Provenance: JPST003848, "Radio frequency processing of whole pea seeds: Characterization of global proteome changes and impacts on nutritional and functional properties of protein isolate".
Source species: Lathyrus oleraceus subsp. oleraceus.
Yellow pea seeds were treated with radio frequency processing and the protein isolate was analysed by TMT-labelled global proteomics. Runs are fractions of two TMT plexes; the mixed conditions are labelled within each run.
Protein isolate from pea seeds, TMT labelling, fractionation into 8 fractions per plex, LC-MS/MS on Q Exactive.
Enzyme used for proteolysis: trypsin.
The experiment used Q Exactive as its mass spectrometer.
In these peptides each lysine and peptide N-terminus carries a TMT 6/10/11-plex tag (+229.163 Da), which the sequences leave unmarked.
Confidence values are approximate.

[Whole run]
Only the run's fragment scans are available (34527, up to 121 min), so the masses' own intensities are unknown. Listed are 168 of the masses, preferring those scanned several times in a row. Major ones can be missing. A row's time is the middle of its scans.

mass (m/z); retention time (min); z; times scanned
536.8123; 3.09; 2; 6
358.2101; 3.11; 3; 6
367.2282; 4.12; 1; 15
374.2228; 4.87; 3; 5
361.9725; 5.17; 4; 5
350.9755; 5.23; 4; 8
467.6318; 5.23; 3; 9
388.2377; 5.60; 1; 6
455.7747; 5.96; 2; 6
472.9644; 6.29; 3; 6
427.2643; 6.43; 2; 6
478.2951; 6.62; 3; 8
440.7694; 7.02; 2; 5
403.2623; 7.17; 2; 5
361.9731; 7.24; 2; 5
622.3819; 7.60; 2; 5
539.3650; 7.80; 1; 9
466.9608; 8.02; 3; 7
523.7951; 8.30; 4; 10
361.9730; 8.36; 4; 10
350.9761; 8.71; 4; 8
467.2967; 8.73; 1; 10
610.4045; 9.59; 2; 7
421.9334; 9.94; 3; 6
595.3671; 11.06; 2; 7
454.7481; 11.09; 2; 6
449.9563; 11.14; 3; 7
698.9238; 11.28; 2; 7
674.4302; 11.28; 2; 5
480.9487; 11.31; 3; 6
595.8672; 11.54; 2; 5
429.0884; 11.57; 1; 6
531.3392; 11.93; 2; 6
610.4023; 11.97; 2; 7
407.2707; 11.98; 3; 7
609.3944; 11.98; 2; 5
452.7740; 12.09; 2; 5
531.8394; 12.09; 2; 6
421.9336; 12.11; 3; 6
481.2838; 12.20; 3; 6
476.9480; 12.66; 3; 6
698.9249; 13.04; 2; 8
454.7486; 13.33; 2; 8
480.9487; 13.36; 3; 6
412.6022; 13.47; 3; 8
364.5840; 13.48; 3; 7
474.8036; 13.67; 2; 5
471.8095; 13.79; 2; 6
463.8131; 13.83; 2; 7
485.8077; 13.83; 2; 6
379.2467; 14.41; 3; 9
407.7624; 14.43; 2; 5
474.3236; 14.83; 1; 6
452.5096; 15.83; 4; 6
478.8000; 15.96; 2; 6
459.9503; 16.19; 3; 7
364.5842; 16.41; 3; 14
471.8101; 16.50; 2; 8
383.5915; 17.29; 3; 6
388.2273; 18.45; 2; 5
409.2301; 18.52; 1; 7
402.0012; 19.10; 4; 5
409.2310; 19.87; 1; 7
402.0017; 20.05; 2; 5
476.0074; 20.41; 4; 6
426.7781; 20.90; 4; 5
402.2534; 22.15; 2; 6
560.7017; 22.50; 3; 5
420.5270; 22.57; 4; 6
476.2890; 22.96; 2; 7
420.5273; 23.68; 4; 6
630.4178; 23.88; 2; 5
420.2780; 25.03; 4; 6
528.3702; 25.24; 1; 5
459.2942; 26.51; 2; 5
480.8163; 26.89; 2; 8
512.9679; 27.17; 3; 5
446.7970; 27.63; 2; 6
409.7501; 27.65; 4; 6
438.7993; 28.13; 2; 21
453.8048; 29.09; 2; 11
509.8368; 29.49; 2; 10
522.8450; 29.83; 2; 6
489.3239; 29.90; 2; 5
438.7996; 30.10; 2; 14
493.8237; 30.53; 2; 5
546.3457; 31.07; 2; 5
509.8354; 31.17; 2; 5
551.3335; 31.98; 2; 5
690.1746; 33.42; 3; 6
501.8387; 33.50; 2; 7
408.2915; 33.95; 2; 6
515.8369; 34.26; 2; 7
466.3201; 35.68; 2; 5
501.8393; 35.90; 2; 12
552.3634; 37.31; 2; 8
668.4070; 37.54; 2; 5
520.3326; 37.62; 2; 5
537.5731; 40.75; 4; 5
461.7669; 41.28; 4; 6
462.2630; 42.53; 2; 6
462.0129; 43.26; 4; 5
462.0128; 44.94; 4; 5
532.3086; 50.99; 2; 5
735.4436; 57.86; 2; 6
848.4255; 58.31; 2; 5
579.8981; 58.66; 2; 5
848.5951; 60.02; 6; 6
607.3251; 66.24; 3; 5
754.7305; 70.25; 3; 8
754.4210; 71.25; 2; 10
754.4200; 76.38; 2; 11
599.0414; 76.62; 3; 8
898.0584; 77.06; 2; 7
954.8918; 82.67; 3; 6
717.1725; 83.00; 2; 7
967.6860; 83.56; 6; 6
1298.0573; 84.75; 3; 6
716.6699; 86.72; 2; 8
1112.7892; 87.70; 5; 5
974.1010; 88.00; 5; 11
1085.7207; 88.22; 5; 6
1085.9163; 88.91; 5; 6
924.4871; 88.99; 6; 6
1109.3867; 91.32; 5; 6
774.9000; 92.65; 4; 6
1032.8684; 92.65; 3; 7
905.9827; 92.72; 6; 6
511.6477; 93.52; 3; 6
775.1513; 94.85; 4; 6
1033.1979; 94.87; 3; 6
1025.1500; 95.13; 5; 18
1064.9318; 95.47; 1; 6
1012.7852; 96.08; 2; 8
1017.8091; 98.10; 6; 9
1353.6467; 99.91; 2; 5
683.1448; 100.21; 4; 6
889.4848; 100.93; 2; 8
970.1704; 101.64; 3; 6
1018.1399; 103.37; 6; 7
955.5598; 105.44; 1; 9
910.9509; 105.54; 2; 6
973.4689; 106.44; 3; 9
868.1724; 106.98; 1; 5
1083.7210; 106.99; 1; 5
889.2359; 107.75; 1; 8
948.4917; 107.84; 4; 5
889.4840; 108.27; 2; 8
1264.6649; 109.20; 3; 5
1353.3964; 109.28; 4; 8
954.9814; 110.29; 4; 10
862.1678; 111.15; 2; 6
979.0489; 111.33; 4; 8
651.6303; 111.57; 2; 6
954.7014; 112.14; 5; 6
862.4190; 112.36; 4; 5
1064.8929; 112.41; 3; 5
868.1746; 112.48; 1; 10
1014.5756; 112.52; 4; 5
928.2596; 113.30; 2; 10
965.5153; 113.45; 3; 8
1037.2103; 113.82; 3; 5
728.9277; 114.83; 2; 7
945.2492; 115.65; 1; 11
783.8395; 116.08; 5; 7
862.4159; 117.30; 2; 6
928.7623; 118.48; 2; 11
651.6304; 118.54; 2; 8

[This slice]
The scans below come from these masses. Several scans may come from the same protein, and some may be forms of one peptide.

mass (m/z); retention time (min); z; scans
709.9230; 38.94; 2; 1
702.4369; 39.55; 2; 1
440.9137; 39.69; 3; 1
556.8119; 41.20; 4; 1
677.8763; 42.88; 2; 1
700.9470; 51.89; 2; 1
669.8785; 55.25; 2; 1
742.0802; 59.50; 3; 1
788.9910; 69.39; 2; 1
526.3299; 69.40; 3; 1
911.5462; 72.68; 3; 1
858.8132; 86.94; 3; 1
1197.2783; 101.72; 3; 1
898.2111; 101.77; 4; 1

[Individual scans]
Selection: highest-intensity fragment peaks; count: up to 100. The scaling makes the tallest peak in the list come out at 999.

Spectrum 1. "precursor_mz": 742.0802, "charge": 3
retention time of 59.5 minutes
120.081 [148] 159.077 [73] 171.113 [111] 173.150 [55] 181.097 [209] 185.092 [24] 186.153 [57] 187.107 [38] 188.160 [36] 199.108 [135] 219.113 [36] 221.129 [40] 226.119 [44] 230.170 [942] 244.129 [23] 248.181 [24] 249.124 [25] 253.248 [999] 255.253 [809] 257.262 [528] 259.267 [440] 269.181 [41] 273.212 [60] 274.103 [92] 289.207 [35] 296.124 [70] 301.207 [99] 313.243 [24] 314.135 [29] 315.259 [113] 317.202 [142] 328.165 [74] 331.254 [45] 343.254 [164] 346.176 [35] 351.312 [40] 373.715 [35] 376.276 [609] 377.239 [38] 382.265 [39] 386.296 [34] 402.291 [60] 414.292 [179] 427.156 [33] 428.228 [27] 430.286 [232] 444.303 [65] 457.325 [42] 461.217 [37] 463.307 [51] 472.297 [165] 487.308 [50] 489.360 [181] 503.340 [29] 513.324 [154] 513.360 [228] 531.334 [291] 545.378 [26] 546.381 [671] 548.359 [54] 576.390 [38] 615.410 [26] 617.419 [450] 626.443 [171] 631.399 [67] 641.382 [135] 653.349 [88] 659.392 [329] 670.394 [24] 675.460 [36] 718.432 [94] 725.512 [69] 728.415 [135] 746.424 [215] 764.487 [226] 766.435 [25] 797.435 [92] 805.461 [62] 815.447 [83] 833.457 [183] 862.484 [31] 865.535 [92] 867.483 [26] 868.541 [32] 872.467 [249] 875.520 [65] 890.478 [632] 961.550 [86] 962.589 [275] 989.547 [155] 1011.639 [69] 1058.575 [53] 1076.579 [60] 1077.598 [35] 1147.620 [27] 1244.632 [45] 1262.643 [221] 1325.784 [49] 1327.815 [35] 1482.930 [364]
Fragment annotation: 376.28 is y_1+, 489.36 is y_2+, 546.38 is y_3+, 617.42 is y_4+, 764.49 is y_5+, 865.54 is y_6+, 962.59 is y_7+, 317.20 is b_1+, 430.29 is b_2+, 531.33 is b_3+, 659.39 is b_4+, 746.42 is b_5+, 833.46 is b_6+, 890.48 is b_7+, 989.55 is b_8+, 1076.58 is b_9+, 1147.62 is b_10+, 1262.64 is b_11+, 513.32 is b_3-H2O+, 641.38 is b_4-H2O+, 728.42 is b_5-H2O+, 815.45 is b_6-H2O+, 872.47 is b_7-H2O+, 1058.58 is b_9-H2O+, 1244.63 is b_11-H2O+, 289.21 is a_1+, 402.29 is a_2+, 503.34 is a_3+, 631.40 is a_4+, 718.43 is a_5+, 805.46 is a_6+, 862.48 is a_7+, 961.55 is a_8+, 159.08 is SA internal, 171.11 is GI internal, 181.10 is PT-H2O internal, 187.11 is VS internal, 199.11 is PT internal, 219.11 is FA internal, 221.13 is TF-CO internal, 226.12 is SGV-H2O internal, 244.13 is SGV internal, 249.12 is TF internal, 274.10 is SAD internal, 296.12 is DPT-H2O internal, 314.14 is DPT internal, 328.17 is PTF-H2O internal, 346.18 is PTF internal, 120.08 is immonium F, 230.17 is intact tag
Interpretation: SLTQSSGVSADPTFAGIK 0.99

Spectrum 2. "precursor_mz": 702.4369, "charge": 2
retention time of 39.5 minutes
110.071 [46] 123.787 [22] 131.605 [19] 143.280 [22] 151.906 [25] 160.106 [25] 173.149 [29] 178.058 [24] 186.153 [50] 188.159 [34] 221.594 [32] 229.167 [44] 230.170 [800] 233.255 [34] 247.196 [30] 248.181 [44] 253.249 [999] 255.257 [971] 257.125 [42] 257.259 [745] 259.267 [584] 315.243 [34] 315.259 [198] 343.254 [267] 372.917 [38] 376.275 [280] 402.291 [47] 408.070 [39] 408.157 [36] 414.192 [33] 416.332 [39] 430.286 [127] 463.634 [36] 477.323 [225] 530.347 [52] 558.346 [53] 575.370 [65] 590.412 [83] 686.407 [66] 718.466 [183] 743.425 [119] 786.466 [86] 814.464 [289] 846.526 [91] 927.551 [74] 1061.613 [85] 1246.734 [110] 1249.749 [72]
Fragment annotation: 376.28 is y_1+, 477.32 is y_2+, 590.41 is y_3+, 718.47 is y_5+, 846.53 is y_6+, 1061.61 is y_8+, 343.25 is b_1+, 430.29 is b_2+, 558.35 is b_3+, 686.41 is b_4+, 743.43 is b_5+, 814.46 is b_6+, 927.55 is b_7+, 315.26 is a_1+, 402.29 is a_2+, 530.35 is a_3+, 786.47 is a_6+, 257.13 is QGA internal, 230.17 is intact tag
Interpretation: LSQQGAITK 0.98

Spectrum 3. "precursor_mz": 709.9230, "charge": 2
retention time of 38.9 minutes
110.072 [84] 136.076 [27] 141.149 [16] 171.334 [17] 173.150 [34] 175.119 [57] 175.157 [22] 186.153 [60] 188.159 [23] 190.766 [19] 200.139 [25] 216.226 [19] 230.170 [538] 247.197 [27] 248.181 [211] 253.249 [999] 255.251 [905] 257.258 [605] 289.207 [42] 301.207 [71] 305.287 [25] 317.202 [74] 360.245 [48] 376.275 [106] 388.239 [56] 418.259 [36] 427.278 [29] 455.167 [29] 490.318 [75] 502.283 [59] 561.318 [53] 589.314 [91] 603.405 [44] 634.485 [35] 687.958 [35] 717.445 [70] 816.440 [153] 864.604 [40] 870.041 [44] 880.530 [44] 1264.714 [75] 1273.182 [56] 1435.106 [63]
Fragment annotation: 376.28 is y_1+, 490.32 is y_2+, 603.41 is y_3+, 717.45 is y_4+, 317.20 is b_1+, 388.24 is b_2+, 502.28 is b_3+, 589.31 is b_4+, 816.44 is b_6+, 289.21 is a_1+, 360.25 is a_2+, 561.32 is a_4+, 230.17 is intact tag
Interpretation: SANSININK 0.99

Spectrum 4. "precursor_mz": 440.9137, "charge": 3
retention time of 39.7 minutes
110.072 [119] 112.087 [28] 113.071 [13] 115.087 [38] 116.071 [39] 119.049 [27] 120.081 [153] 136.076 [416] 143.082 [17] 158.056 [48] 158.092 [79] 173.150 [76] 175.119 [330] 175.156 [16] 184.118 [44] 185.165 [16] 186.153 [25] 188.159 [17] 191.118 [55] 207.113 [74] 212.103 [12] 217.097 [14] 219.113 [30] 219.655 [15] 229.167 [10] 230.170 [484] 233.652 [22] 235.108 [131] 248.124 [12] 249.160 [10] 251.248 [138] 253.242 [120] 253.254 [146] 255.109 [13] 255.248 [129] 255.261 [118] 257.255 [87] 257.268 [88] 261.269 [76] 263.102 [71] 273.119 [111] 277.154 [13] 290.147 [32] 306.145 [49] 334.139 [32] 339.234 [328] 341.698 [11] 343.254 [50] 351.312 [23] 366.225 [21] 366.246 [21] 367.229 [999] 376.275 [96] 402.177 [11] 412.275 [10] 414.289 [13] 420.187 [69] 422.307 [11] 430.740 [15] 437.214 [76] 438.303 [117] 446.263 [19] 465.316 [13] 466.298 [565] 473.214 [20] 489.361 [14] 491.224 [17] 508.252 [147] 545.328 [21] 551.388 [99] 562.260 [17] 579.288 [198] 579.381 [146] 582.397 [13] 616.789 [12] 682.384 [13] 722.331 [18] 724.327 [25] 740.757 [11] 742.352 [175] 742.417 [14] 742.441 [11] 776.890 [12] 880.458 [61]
Fragment annotation: 175.12 is y_1+, 290.15 is y_2+, 437.21 is y_3+, 219.11 is y_3++, 508.25 is y_4+, 579.29 is y_5+, 742.35 is y_6+, 248.12 is y_6+++, 367.23 is b_1+, 184.12 is b_1++, 466.30 is b_2+, 233.65 is b_2++, 579.38 is b_3+, 742.44 is b_4+, 158.09 is y_1-NH3+, 273.12 is y_2-NH3+, 420.19 is y_3-NH3+, 491.22 is y_4-NH3+, 562.26 is y_5-NH3+, 339.23 is a_1+, 438.30 is a_2+, 551.39 is a_3+, 115.09 is AA-CO internal, 143.08 is AA internal, 207.11 is YA-CO internal, 235.11 is YA internal, 249.16 is IY-CO internal, 263.10 is FD internal, 277.15 is IY internal, 306.15 is YAA internal, 334.14 is AFD internal, 110.07 is immonium H, 112.09 is immonium R-NH3, 120.08 is immonium F, 136.08 is immonium Y, 230.17 is intact tag
Interpretation: HVIYAAFDR 0.99

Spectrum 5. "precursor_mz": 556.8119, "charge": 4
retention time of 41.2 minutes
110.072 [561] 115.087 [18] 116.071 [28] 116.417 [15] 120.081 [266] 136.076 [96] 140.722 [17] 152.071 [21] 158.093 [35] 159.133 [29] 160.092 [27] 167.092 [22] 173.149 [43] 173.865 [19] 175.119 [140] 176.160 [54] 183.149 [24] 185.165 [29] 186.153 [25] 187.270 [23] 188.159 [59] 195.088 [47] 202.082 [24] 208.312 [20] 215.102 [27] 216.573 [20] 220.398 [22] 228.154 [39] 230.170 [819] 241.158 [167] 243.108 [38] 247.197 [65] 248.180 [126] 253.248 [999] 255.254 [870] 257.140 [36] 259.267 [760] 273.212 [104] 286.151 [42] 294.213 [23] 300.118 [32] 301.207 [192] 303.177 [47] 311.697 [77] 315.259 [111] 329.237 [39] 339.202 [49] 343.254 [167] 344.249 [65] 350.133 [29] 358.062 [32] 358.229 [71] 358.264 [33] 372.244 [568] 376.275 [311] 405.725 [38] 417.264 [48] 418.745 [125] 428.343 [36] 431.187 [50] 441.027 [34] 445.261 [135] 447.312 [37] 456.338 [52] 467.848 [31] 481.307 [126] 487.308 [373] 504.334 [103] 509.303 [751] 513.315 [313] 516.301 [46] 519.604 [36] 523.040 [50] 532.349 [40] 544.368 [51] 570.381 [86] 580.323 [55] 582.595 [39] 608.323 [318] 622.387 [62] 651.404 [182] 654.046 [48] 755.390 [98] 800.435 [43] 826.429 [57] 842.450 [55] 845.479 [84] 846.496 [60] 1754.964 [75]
Fragment annotation: 376.28 is y_1+, 504.33 is y_2+, 651.40 is y_3+, 845.48 is y_5+, 301.21 is b_1+, 372.24 is b_2+, 509.30 is b_3+, 622.39 is b_4+, 311.70 is b_4++, 418.75 is b_6++, 358.26 is y_1-H2O+, 487.31 is y_2-NH3+, 273.21 is a_1+, 344.25 is a_2+, 481.31 is a_3+, 110.07 is immonium H, 120.08 is immonium F, 230.17 is intact tag
Interpretation: AAHLVDTTNQVGHFQK 0.99

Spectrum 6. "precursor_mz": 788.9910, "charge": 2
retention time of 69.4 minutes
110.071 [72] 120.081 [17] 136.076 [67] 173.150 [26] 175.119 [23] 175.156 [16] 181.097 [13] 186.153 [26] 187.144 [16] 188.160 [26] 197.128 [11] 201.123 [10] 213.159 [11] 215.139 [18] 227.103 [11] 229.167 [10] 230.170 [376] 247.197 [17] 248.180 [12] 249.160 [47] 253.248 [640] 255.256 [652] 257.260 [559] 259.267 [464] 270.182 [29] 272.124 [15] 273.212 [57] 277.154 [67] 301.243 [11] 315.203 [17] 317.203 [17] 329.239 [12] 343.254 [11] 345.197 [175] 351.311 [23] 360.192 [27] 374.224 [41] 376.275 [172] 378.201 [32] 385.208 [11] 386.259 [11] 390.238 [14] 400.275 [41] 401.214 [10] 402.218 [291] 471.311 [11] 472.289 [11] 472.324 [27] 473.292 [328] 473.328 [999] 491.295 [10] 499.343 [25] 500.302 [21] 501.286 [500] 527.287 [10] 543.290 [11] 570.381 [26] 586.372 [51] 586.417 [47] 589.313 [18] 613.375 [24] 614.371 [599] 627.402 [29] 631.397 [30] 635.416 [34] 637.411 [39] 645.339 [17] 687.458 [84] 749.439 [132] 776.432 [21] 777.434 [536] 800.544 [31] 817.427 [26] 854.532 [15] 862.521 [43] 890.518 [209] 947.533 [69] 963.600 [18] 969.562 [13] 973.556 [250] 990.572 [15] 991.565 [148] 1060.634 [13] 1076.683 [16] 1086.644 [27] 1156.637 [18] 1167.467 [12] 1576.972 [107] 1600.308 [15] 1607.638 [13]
Fragment annotation: 376.28 is y_1+, 473.33 is y_2+, 586.42 is y_3+, 687.46 is y_4+, 800.54 is y_5+, 963.60 is y_6+, 1076.68 is y_7+, 345.20 is b_1+, 402.22 is b_2+, 501.29 is b_3+, 614.37 is b_4+, 777.43 is b_5+, 890.52 is b_6+, 991.57 is b_7+, 973.56 is b_7-H2O+, 1086.64 is b_8-H2O+, 317.20 is a_1+, 374.22 is a_2+, 473.29 is a_3+, 586.37 is a_4+, 749.44 is a_5+, 862.52 is a_6+, 1576.97 is prec+, 187.14 is IT-CO internal, 197.13 is IT-H2O internal, 213.16 is VL internal, 215.14 is IT internal, 249.16 is LY-CO internal, 270.18 is GVL internal, 277.15 is LY internal, 360.19 is YIT-H2O internal, 378.20 is YIT internal, 390.24 is LYI internal, 136.08 is immonium Y, 230.17 is intact tag
Interpretation: DGVLYITIPK 0.99

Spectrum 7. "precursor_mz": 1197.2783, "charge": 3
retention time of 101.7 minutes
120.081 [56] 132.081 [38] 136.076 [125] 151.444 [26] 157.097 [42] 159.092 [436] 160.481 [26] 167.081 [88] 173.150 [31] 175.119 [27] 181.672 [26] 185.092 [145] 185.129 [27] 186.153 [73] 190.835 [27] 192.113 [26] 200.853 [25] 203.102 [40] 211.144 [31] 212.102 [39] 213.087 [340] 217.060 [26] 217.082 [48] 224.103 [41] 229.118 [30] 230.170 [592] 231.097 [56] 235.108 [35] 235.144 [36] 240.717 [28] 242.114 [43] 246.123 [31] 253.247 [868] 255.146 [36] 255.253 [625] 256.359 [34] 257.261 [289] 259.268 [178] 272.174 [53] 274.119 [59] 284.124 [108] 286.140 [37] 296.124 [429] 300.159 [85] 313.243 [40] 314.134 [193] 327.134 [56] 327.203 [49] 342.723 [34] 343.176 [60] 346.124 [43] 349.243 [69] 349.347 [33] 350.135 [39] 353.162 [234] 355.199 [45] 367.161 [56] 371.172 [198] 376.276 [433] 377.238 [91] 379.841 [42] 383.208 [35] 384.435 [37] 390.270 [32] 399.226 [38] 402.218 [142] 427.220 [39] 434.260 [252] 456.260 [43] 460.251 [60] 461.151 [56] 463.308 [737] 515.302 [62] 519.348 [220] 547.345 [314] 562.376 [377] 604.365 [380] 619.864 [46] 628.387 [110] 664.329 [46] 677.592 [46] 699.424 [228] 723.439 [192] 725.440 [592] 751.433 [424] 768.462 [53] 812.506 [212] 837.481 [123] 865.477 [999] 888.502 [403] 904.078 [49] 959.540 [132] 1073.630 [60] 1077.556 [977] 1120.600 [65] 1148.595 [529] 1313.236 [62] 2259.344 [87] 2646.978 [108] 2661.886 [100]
Fragment annotation: 376.28 is y_1+, 463.31 is y_2+, 562.38 is y_3+, 725.44 is y_4+, 888.50 is y_5+, 959.54 is y_6+, 377.24 is b_1+, 434.26 is b_2+, 547.35 is b_3+, 604.37 is b_4+, 751.43 is b_5+, 865.48 is b_6+, 1077.56 is b_8+, 1148.60 is b_9+, 349.24 is a_1+, 519.35 is a_3+, 723.44 is a_5+, 837.48 is a_6+, 1120.60 is a_9+, 157.10 is PS-CO internal, 167.08 is PS-H2O internal, 185.09 is PS internal, 185.13 is LA internal, 203.10 is TE-CO internal, 211.14 is LP internal, 212.10 is NP internal, 213.09 is PD internal, 217.08 is DT internal, 229.12 is DL internal, 231.10 is TE internal, 235.11 is AY internal, 246.12 is SW-CO internal, 274.12 is SW internal, 284.12 is PDA internal, 296.12 is PDT-H2O internal, 314.13 is PDT internal, 327.13 is YY internal, 346.12 is TED internal, 353.16 is PSW-H2O internal, 371.17 is PSW internal, 399.23 is TLPS internal, 427.22 is PDTL internal, 461.15 is TEDD internal, 120.08 is immonium F, 136.08 is immonium Y, 159.09 is immonium W, 230.17 is intact tag
Interpretation: FGIGFNPDAPDTLPSWLTEDDLAYYVSK 0.99

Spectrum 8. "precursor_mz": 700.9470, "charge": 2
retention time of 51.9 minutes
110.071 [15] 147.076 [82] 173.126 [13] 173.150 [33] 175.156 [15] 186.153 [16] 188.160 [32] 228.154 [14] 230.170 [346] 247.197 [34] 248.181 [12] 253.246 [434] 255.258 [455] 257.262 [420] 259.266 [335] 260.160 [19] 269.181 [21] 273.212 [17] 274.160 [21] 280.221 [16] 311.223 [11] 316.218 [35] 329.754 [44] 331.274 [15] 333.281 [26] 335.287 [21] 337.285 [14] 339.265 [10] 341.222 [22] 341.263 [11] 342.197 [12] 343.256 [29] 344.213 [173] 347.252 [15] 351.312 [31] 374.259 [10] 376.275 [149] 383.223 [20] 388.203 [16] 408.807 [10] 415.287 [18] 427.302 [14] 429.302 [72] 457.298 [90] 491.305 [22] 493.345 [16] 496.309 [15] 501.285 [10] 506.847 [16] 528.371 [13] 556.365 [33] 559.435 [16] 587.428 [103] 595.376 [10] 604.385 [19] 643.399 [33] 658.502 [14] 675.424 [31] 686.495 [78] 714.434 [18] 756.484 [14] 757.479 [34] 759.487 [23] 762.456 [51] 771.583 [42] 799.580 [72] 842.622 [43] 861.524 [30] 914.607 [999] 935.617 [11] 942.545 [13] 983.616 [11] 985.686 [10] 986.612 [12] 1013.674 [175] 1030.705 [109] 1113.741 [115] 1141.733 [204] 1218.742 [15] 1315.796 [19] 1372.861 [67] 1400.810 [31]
Fragment annotation: 147.08 is y_1+, 260.16 is y_2+, 587.43 is b_1+, 686.50 is b_2+, 799.58 is b_3+, 914.61 is b_4+, 1013.67 is b_5+, 1141.73 is b_6+, 559.44 is a_1+, 658.50 is a_2+, 771.58 is a_3+, 985.69 is a_5+, 1113.74 is a_6+, 230.17 is intact tag
Interpretation: KVIDVQIQ 0.99

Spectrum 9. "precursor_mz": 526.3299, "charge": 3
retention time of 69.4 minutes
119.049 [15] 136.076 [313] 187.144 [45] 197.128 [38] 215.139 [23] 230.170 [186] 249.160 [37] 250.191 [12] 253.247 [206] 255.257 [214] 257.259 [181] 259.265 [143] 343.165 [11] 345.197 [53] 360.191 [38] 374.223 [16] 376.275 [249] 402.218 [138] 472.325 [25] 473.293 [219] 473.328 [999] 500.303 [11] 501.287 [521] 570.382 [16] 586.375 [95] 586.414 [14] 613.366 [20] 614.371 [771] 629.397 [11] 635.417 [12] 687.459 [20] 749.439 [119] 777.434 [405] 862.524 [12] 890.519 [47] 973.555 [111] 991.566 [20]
The same neutral mass as scan 6, at another charge and at about the same time. Recurring here: scan 6's b_4+, b_5+, b_6+, b_7+, y_1+, y_2+, y_3+ and y_4+.
Fragment annotation: 376.28 is y_1+, 473.33 is y_2+, 586.41 is y_3+, 687.46 is y_4+, 345.20 is b_1+, 402.22 is b_2+, 501.29 is b_3+, 614.37 is b_4+, 777.43 is b_5+, 890.52 is b_6+, 991.57 is b_7+, 973.56 is b_7-H2O+, 374.22 is a_2+, 473.29 is a_3+, 586.38 is a_4+, 749.44 is a_5+, 862.52 is a_6+, 187.14 is IT-CO internal, 197.13 is IT-H2O internal, 215.14 is IT internal, 136.08 is immonium Y, 230.17 is intact tag
Interpretation: DGVLYITIPK 0.99

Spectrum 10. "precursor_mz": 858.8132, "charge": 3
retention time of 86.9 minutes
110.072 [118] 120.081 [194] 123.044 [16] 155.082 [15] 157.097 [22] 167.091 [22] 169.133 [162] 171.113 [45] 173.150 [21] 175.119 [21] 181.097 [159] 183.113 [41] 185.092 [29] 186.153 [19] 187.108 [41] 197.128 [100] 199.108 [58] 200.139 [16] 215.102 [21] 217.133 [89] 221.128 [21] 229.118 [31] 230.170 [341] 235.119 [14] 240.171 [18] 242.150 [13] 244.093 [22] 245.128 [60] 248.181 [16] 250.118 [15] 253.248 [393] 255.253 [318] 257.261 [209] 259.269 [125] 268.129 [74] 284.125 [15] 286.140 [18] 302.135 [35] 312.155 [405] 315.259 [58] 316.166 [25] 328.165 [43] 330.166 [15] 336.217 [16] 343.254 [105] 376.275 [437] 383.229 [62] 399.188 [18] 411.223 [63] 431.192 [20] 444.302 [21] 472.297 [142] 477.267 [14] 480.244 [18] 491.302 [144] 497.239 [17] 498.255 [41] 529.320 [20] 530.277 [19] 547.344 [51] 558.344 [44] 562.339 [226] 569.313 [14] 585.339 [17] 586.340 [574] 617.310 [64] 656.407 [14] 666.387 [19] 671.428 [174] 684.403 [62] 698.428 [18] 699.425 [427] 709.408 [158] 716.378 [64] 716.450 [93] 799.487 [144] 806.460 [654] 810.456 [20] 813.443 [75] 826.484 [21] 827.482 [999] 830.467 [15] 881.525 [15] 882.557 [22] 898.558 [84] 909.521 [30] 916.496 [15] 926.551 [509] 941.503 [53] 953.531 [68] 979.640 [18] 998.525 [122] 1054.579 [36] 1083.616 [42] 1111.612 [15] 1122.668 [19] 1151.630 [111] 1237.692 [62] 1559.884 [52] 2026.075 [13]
Fragment annotation: 376.28 is y_1+, 491.30 is y_2+, 562.34 is y_3+, 709.41 is y_4+, 806.46 is y_5+, 953.53 is y_6+, 477.27 is y_6++, 1054.58 is y_7+, 1151.63 is y_8+, 343.25 is b_1+, 472.30 is b_2+, 586.34 is b_3+, 699.43 is b_4+, 827.48 is b_5+, 926.55 is b_6+, 1122.67 is b_8+, 1237.69 is b_9+, 569.31 is b_3-NH3+, 810.46 is b_5-NH3+, 909.52 is b_6-NH3+, 315.26 is a_1+, 444.30 is a_2+, 558.34 is a_3+, 671.43 is a_4+, 799.49 is a_5+, 898.56 is a_6+, 157.10 is SP-CO internal, 169.13 is VP-CO internal, 171.11 is PT-CO internal, 181.10 is PT-H2O internal, 185.09 is SP internal, 187.11 is VS internal, 197.13 is VP internal, 199.11 is PT internal, 215.10 is VD internal, 217.13 is FP-CO internal, 242.15 is IQ internal, 244.09 is EN internal, 245.13 is FP internal, 268.13 is SPT-H2O internal, 284.13 is DVS-H2O internal, 286.14 is SPT internal, 302.14 is DVS internal, 312.16 is PVD internal, 316.17 is PFA internal, 399.19 is DVSP internal, 411.22 is VPVD internal, 431.19 is PFAD internal, 498.26 is PVDVS internal, 120.08 is immonium F, 230.17 is intact tag
Interpretation: LENIQVPVDVSPTFPFADK 0.99

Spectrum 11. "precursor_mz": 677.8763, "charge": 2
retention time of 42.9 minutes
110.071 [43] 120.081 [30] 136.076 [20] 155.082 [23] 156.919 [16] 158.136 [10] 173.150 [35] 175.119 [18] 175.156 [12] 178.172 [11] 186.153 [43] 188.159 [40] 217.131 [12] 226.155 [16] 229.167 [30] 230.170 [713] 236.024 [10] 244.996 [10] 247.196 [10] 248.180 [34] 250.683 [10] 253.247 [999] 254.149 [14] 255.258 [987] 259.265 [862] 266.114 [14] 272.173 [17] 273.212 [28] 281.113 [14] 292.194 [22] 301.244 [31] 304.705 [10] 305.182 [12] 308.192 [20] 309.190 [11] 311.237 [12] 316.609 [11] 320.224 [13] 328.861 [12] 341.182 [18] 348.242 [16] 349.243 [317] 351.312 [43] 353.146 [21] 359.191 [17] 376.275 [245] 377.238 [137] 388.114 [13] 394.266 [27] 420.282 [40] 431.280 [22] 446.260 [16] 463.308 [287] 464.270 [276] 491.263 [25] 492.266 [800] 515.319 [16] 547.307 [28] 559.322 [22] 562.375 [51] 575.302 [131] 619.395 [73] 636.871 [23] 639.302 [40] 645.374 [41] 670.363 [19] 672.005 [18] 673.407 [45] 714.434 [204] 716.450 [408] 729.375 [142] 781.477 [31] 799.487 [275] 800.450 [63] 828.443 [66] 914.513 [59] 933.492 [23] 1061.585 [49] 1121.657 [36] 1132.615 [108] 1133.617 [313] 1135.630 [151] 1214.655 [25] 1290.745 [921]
Fragment annotation: 376.28 is y_1+, 463.31 is y_2+, 562.38 is y_3+, 619.40 is y_4+, 716.45 is y_5+, 377.24 is b_1+, 492.27 is b_2+, 639.30 is b_3+, 799.49 is y_6-CH4SO+, 914.51 is y_7-CH4SO+, 575.30 is b_3-CH4SO+, 729.38 is b_5-CH4SO+, 828.44 is b_6-CH4SO+, 349.24 is a_1+, 464.27 is a_2+, 254.15 is PGV internal, 341.18 is PGVS internal, 120.08 is immonium F, 230.17 is intact tag
Interpretation: FDM(ox)PGVSK 0.99

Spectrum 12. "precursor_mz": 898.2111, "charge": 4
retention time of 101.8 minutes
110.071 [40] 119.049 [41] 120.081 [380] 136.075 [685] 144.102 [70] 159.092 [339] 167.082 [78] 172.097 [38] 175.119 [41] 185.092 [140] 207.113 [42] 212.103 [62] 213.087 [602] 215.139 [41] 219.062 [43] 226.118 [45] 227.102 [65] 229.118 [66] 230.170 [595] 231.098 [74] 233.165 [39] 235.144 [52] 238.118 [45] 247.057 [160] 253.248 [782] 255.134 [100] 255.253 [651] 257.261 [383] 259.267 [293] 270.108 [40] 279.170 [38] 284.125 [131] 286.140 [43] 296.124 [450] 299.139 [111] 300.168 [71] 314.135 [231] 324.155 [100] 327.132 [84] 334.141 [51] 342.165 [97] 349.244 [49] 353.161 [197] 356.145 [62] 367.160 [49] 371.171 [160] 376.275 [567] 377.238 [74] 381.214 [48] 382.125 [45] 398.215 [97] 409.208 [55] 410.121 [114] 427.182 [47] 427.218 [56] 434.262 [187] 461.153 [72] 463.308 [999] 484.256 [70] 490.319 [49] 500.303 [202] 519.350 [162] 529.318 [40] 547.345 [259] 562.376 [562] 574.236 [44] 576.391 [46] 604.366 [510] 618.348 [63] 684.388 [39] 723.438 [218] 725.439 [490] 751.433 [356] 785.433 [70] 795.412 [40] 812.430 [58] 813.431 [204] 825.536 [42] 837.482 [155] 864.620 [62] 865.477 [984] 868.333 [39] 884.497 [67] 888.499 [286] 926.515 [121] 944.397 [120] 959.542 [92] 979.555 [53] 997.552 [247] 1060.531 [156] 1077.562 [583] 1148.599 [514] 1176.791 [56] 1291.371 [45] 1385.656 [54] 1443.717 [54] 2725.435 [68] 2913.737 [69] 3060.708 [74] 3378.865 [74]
Same neutral mass as scan 7, in a different charge state and at about the same time. Shared peaks include that scan's b_8+, b_9+, y_1+, y_2+, y_3+, y_4+, y_5+ and y_6+.
Fragment annotation: 376.28 is y_1+, 463.31 is y_2+, 562.38 is y_3+, 725.44 is y_4+, 888.50 is y_5+, 959.54 is y_6+, 377.24 is b_1+, 434.26 is b_2+, 547.35 is b_3+, 604.37 is b_4+, 751.43 is b_5+, 865.48 is b_6+, 1077.56 is b_8+, 1148.60 is b_9+, 1060.53 is b_8-NH3+, 1443.72 is b_12-H2O+, 349.24 is a_1+, 519.35 is a_3+, 723.44 is a_5+, 837.48 is a_6+, 167.08 is PS-H2O internal, 185.09 is PS internal, 212.10 is NP internal, 213.09 is PD internal, 215.14 is TL internal, 229.12 is DL internal, 231.10 is TE internal, 284.13 is PDA internal, 296.12 is PDT-H2O internal, 299.14 is YY-CO internal, 314.14 is PDT internal, 327.13 is YY internal, 353.16 is PSW-H2O internal, 371.17 is PSW internal, 427.22 is PDTL internal, 461.15 is TEDD internal, 484.26 is LPSW internal, 120.08 is immonium F, 136.08 is immonium Y, 159.09 is immonium W, 230.17 is intact tag
Interpretation: FGIGFNPDAPDTLPSWLTEDDLAYYVSK 0.99

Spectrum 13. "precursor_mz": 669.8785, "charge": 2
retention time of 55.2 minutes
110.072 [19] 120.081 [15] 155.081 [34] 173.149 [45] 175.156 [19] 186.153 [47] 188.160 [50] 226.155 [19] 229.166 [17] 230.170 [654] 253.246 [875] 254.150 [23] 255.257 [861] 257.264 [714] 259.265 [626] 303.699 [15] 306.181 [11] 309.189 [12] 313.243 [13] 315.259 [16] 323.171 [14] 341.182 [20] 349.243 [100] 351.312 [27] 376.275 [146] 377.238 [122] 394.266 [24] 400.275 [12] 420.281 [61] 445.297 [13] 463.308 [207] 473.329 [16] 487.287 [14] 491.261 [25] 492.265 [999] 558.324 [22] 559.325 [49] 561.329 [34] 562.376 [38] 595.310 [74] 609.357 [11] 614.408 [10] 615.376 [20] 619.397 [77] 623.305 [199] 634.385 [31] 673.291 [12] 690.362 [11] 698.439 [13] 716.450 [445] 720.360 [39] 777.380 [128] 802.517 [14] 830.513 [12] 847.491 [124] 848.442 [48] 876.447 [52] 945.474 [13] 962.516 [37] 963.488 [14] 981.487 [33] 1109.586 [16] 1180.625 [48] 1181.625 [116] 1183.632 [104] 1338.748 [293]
Relative to scan 11, the neutral mass is about 16.00 Da lighter. The peaks in common include that scan's b_1+, b_2+, y_1+, y_2+, y_3+, y_4+ and y_5+. Moved by the same mass: scan 11's b_3+ to 623.31.
Fragment annotation: 376.28 is y_1+, 463.31 is y_2+, 562.38 is y_3+, 619.40 is y_4+, 716.45 is y_5+, 847.49 is y_6+, 962.52 is y_7+, 377.24 is b_1+, 492.27 is b_2+, 623.31 is b_3+, 720.36 is b_4+, 777.38 is b_5+, 876.45 is b_6+, 963.49 is b_7+, 445.30 is y_2-H2O+, 698.44 is y_5-H2O+, 945.47 is b_7-H2O+, 349.24 is a_1+, 595.31 is a_3+, 1338.75 is prec+, 254.15 is PGV internal, 341.18 is PGVS internal, 120.08 is immonium F, 230.17 is intact tag
Interpretation: FDMPGVSK 0.99

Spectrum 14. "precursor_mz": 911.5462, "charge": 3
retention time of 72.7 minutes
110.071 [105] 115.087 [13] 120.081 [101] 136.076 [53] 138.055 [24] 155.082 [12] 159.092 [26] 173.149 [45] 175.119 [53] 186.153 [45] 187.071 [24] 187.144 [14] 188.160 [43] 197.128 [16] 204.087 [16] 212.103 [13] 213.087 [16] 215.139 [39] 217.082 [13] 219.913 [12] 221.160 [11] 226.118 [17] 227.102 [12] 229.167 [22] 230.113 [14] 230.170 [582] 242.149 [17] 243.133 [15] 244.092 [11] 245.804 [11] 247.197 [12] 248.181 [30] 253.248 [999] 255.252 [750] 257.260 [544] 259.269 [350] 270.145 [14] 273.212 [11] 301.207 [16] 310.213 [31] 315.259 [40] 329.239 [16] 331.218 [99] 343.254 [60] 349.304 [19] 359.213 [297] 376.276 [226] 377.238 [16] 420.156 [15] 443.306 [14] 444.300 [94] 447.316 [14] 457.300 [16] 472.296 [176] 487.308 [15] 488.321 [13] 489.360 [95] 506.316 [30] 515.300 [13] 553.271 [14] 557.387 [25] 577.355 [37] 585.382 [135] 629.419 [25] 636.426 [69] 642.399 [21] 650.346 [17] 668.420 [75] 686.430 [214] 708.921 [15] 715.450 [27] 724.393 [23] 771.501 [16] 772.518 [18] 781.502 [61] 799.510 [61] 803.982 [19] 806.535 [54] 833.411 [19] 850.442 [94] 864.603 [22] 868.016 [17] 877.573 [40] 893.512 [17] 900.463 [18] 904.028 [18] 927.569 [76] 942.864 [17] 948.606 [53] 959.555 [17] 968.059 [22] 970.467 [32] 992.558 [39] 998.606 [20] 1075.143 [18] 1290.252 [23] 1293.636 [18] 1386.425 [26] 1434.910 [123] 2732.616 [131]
Fragment annotation: 376.28 is y_1+, 489.36 is y_2+, 636.43 is y_3+, 806.54 is y_5+, 877.57 is y_6+, 948.61 is y_7+, 1434.91 is y_9+, 803.98 is y_11++, 868.02 is y_12++, 359.21 is b_1+, 472.30 is b_2+, 585.38 is b_3+, 686.43 is b_4+, 799.51 is b_5+, 927.57 is b_6+, 998.61 is b_7+, 992.56 is b_15++, 668.42 is b_4-H2O+, 781.50 is b_5-H2O+, 331.22 is a_1+, 444.30 is a_2+, 557.39 is a_3+, 2732.62 is prec+, 242.15 is AGL internal, 120.08 is immonium F, 230.17 is intact tag
Interpretation: EILTIQAQGDKEAAGLFLK 0.99

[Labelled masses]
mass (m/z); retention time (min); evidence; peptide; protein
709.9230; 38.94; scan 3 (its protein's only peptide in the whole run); SANSININK; chorismate mutase (A0A9D4YI91) (rests on one peptide)
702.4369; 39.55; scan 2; LSQQGAITK; Plasma membrane ATPase (A0A9D4X9E1)
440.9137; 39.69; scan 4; HVIYAAFDR; ARM repeat superfamily protein (A0A9D4VX26)
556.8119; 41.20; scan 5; AAHLVDTTNQVGHFQK; Plasma membrane ATPase (A0A9D4X9E1)
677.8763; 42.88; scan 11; FDM(ox)PGVSK; HSP21
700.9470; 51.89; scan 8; KVIDVQIQ; a variant or close relative of HSP21
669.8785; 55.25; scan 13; FDMPGVSK; HSP21
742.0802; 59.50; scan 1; SLTQSSGVSADPTFAGIK; ARM repeat superfamily protein (A0A9D4VX26)
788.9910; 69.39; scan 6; DGVLYITIPK; HSP21
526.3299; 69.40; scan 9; DGVLYITIPK; HSP21
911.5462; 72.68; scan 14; EILTIQAQGDKEAAGLFLK; Nudix hydrolase 3 (A0A9D4X8K8)
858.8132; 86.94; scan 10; LENIQVPVDVSPTFPFADK; Nudix hydrolase 3 (A0A9D4X8K8)
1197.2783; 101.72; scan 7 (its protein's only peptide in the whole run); FGIGFNPDAPDTLPSWLTEDDLAYYVSK; soluble epoxide hydrolase (A0A9D4XT00) (rests on one peptide)
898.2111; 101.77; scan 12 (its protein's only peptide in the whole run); FGIGFNPDAPDTLPSWLTEDDLAYYVSK; soluble epoxide hydrolase (A0A9D4XT00) (rests on one peptide)

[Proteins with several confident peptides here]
- Scans 1 and 4: 2 peptides of ARM repeat superfamily protein (KIW84_075582, A0A9D4VX26). These scans cover residues 343-351 and 476-493 of its 527 residues.
- Scans 2 and 5: 2 peptides of Plasma membrane ATPase (KIW84_041738, A0A9D4X9E1). These scans cover residues 229-244 and 310-318 of its 958 residues.
- Scans 6, 8, 9, 11 and 13: 3 peptides of Small heat shock protein, chloroplastic (HSP21, P09886) or of its close relatives.
- Scans 10 and 14: 2 peptides of Nudix hydrolase 3 (KIW84_040839, A0A9D4X8K8). These scans cover residues 733-751 and 767-785 of its 788 residues.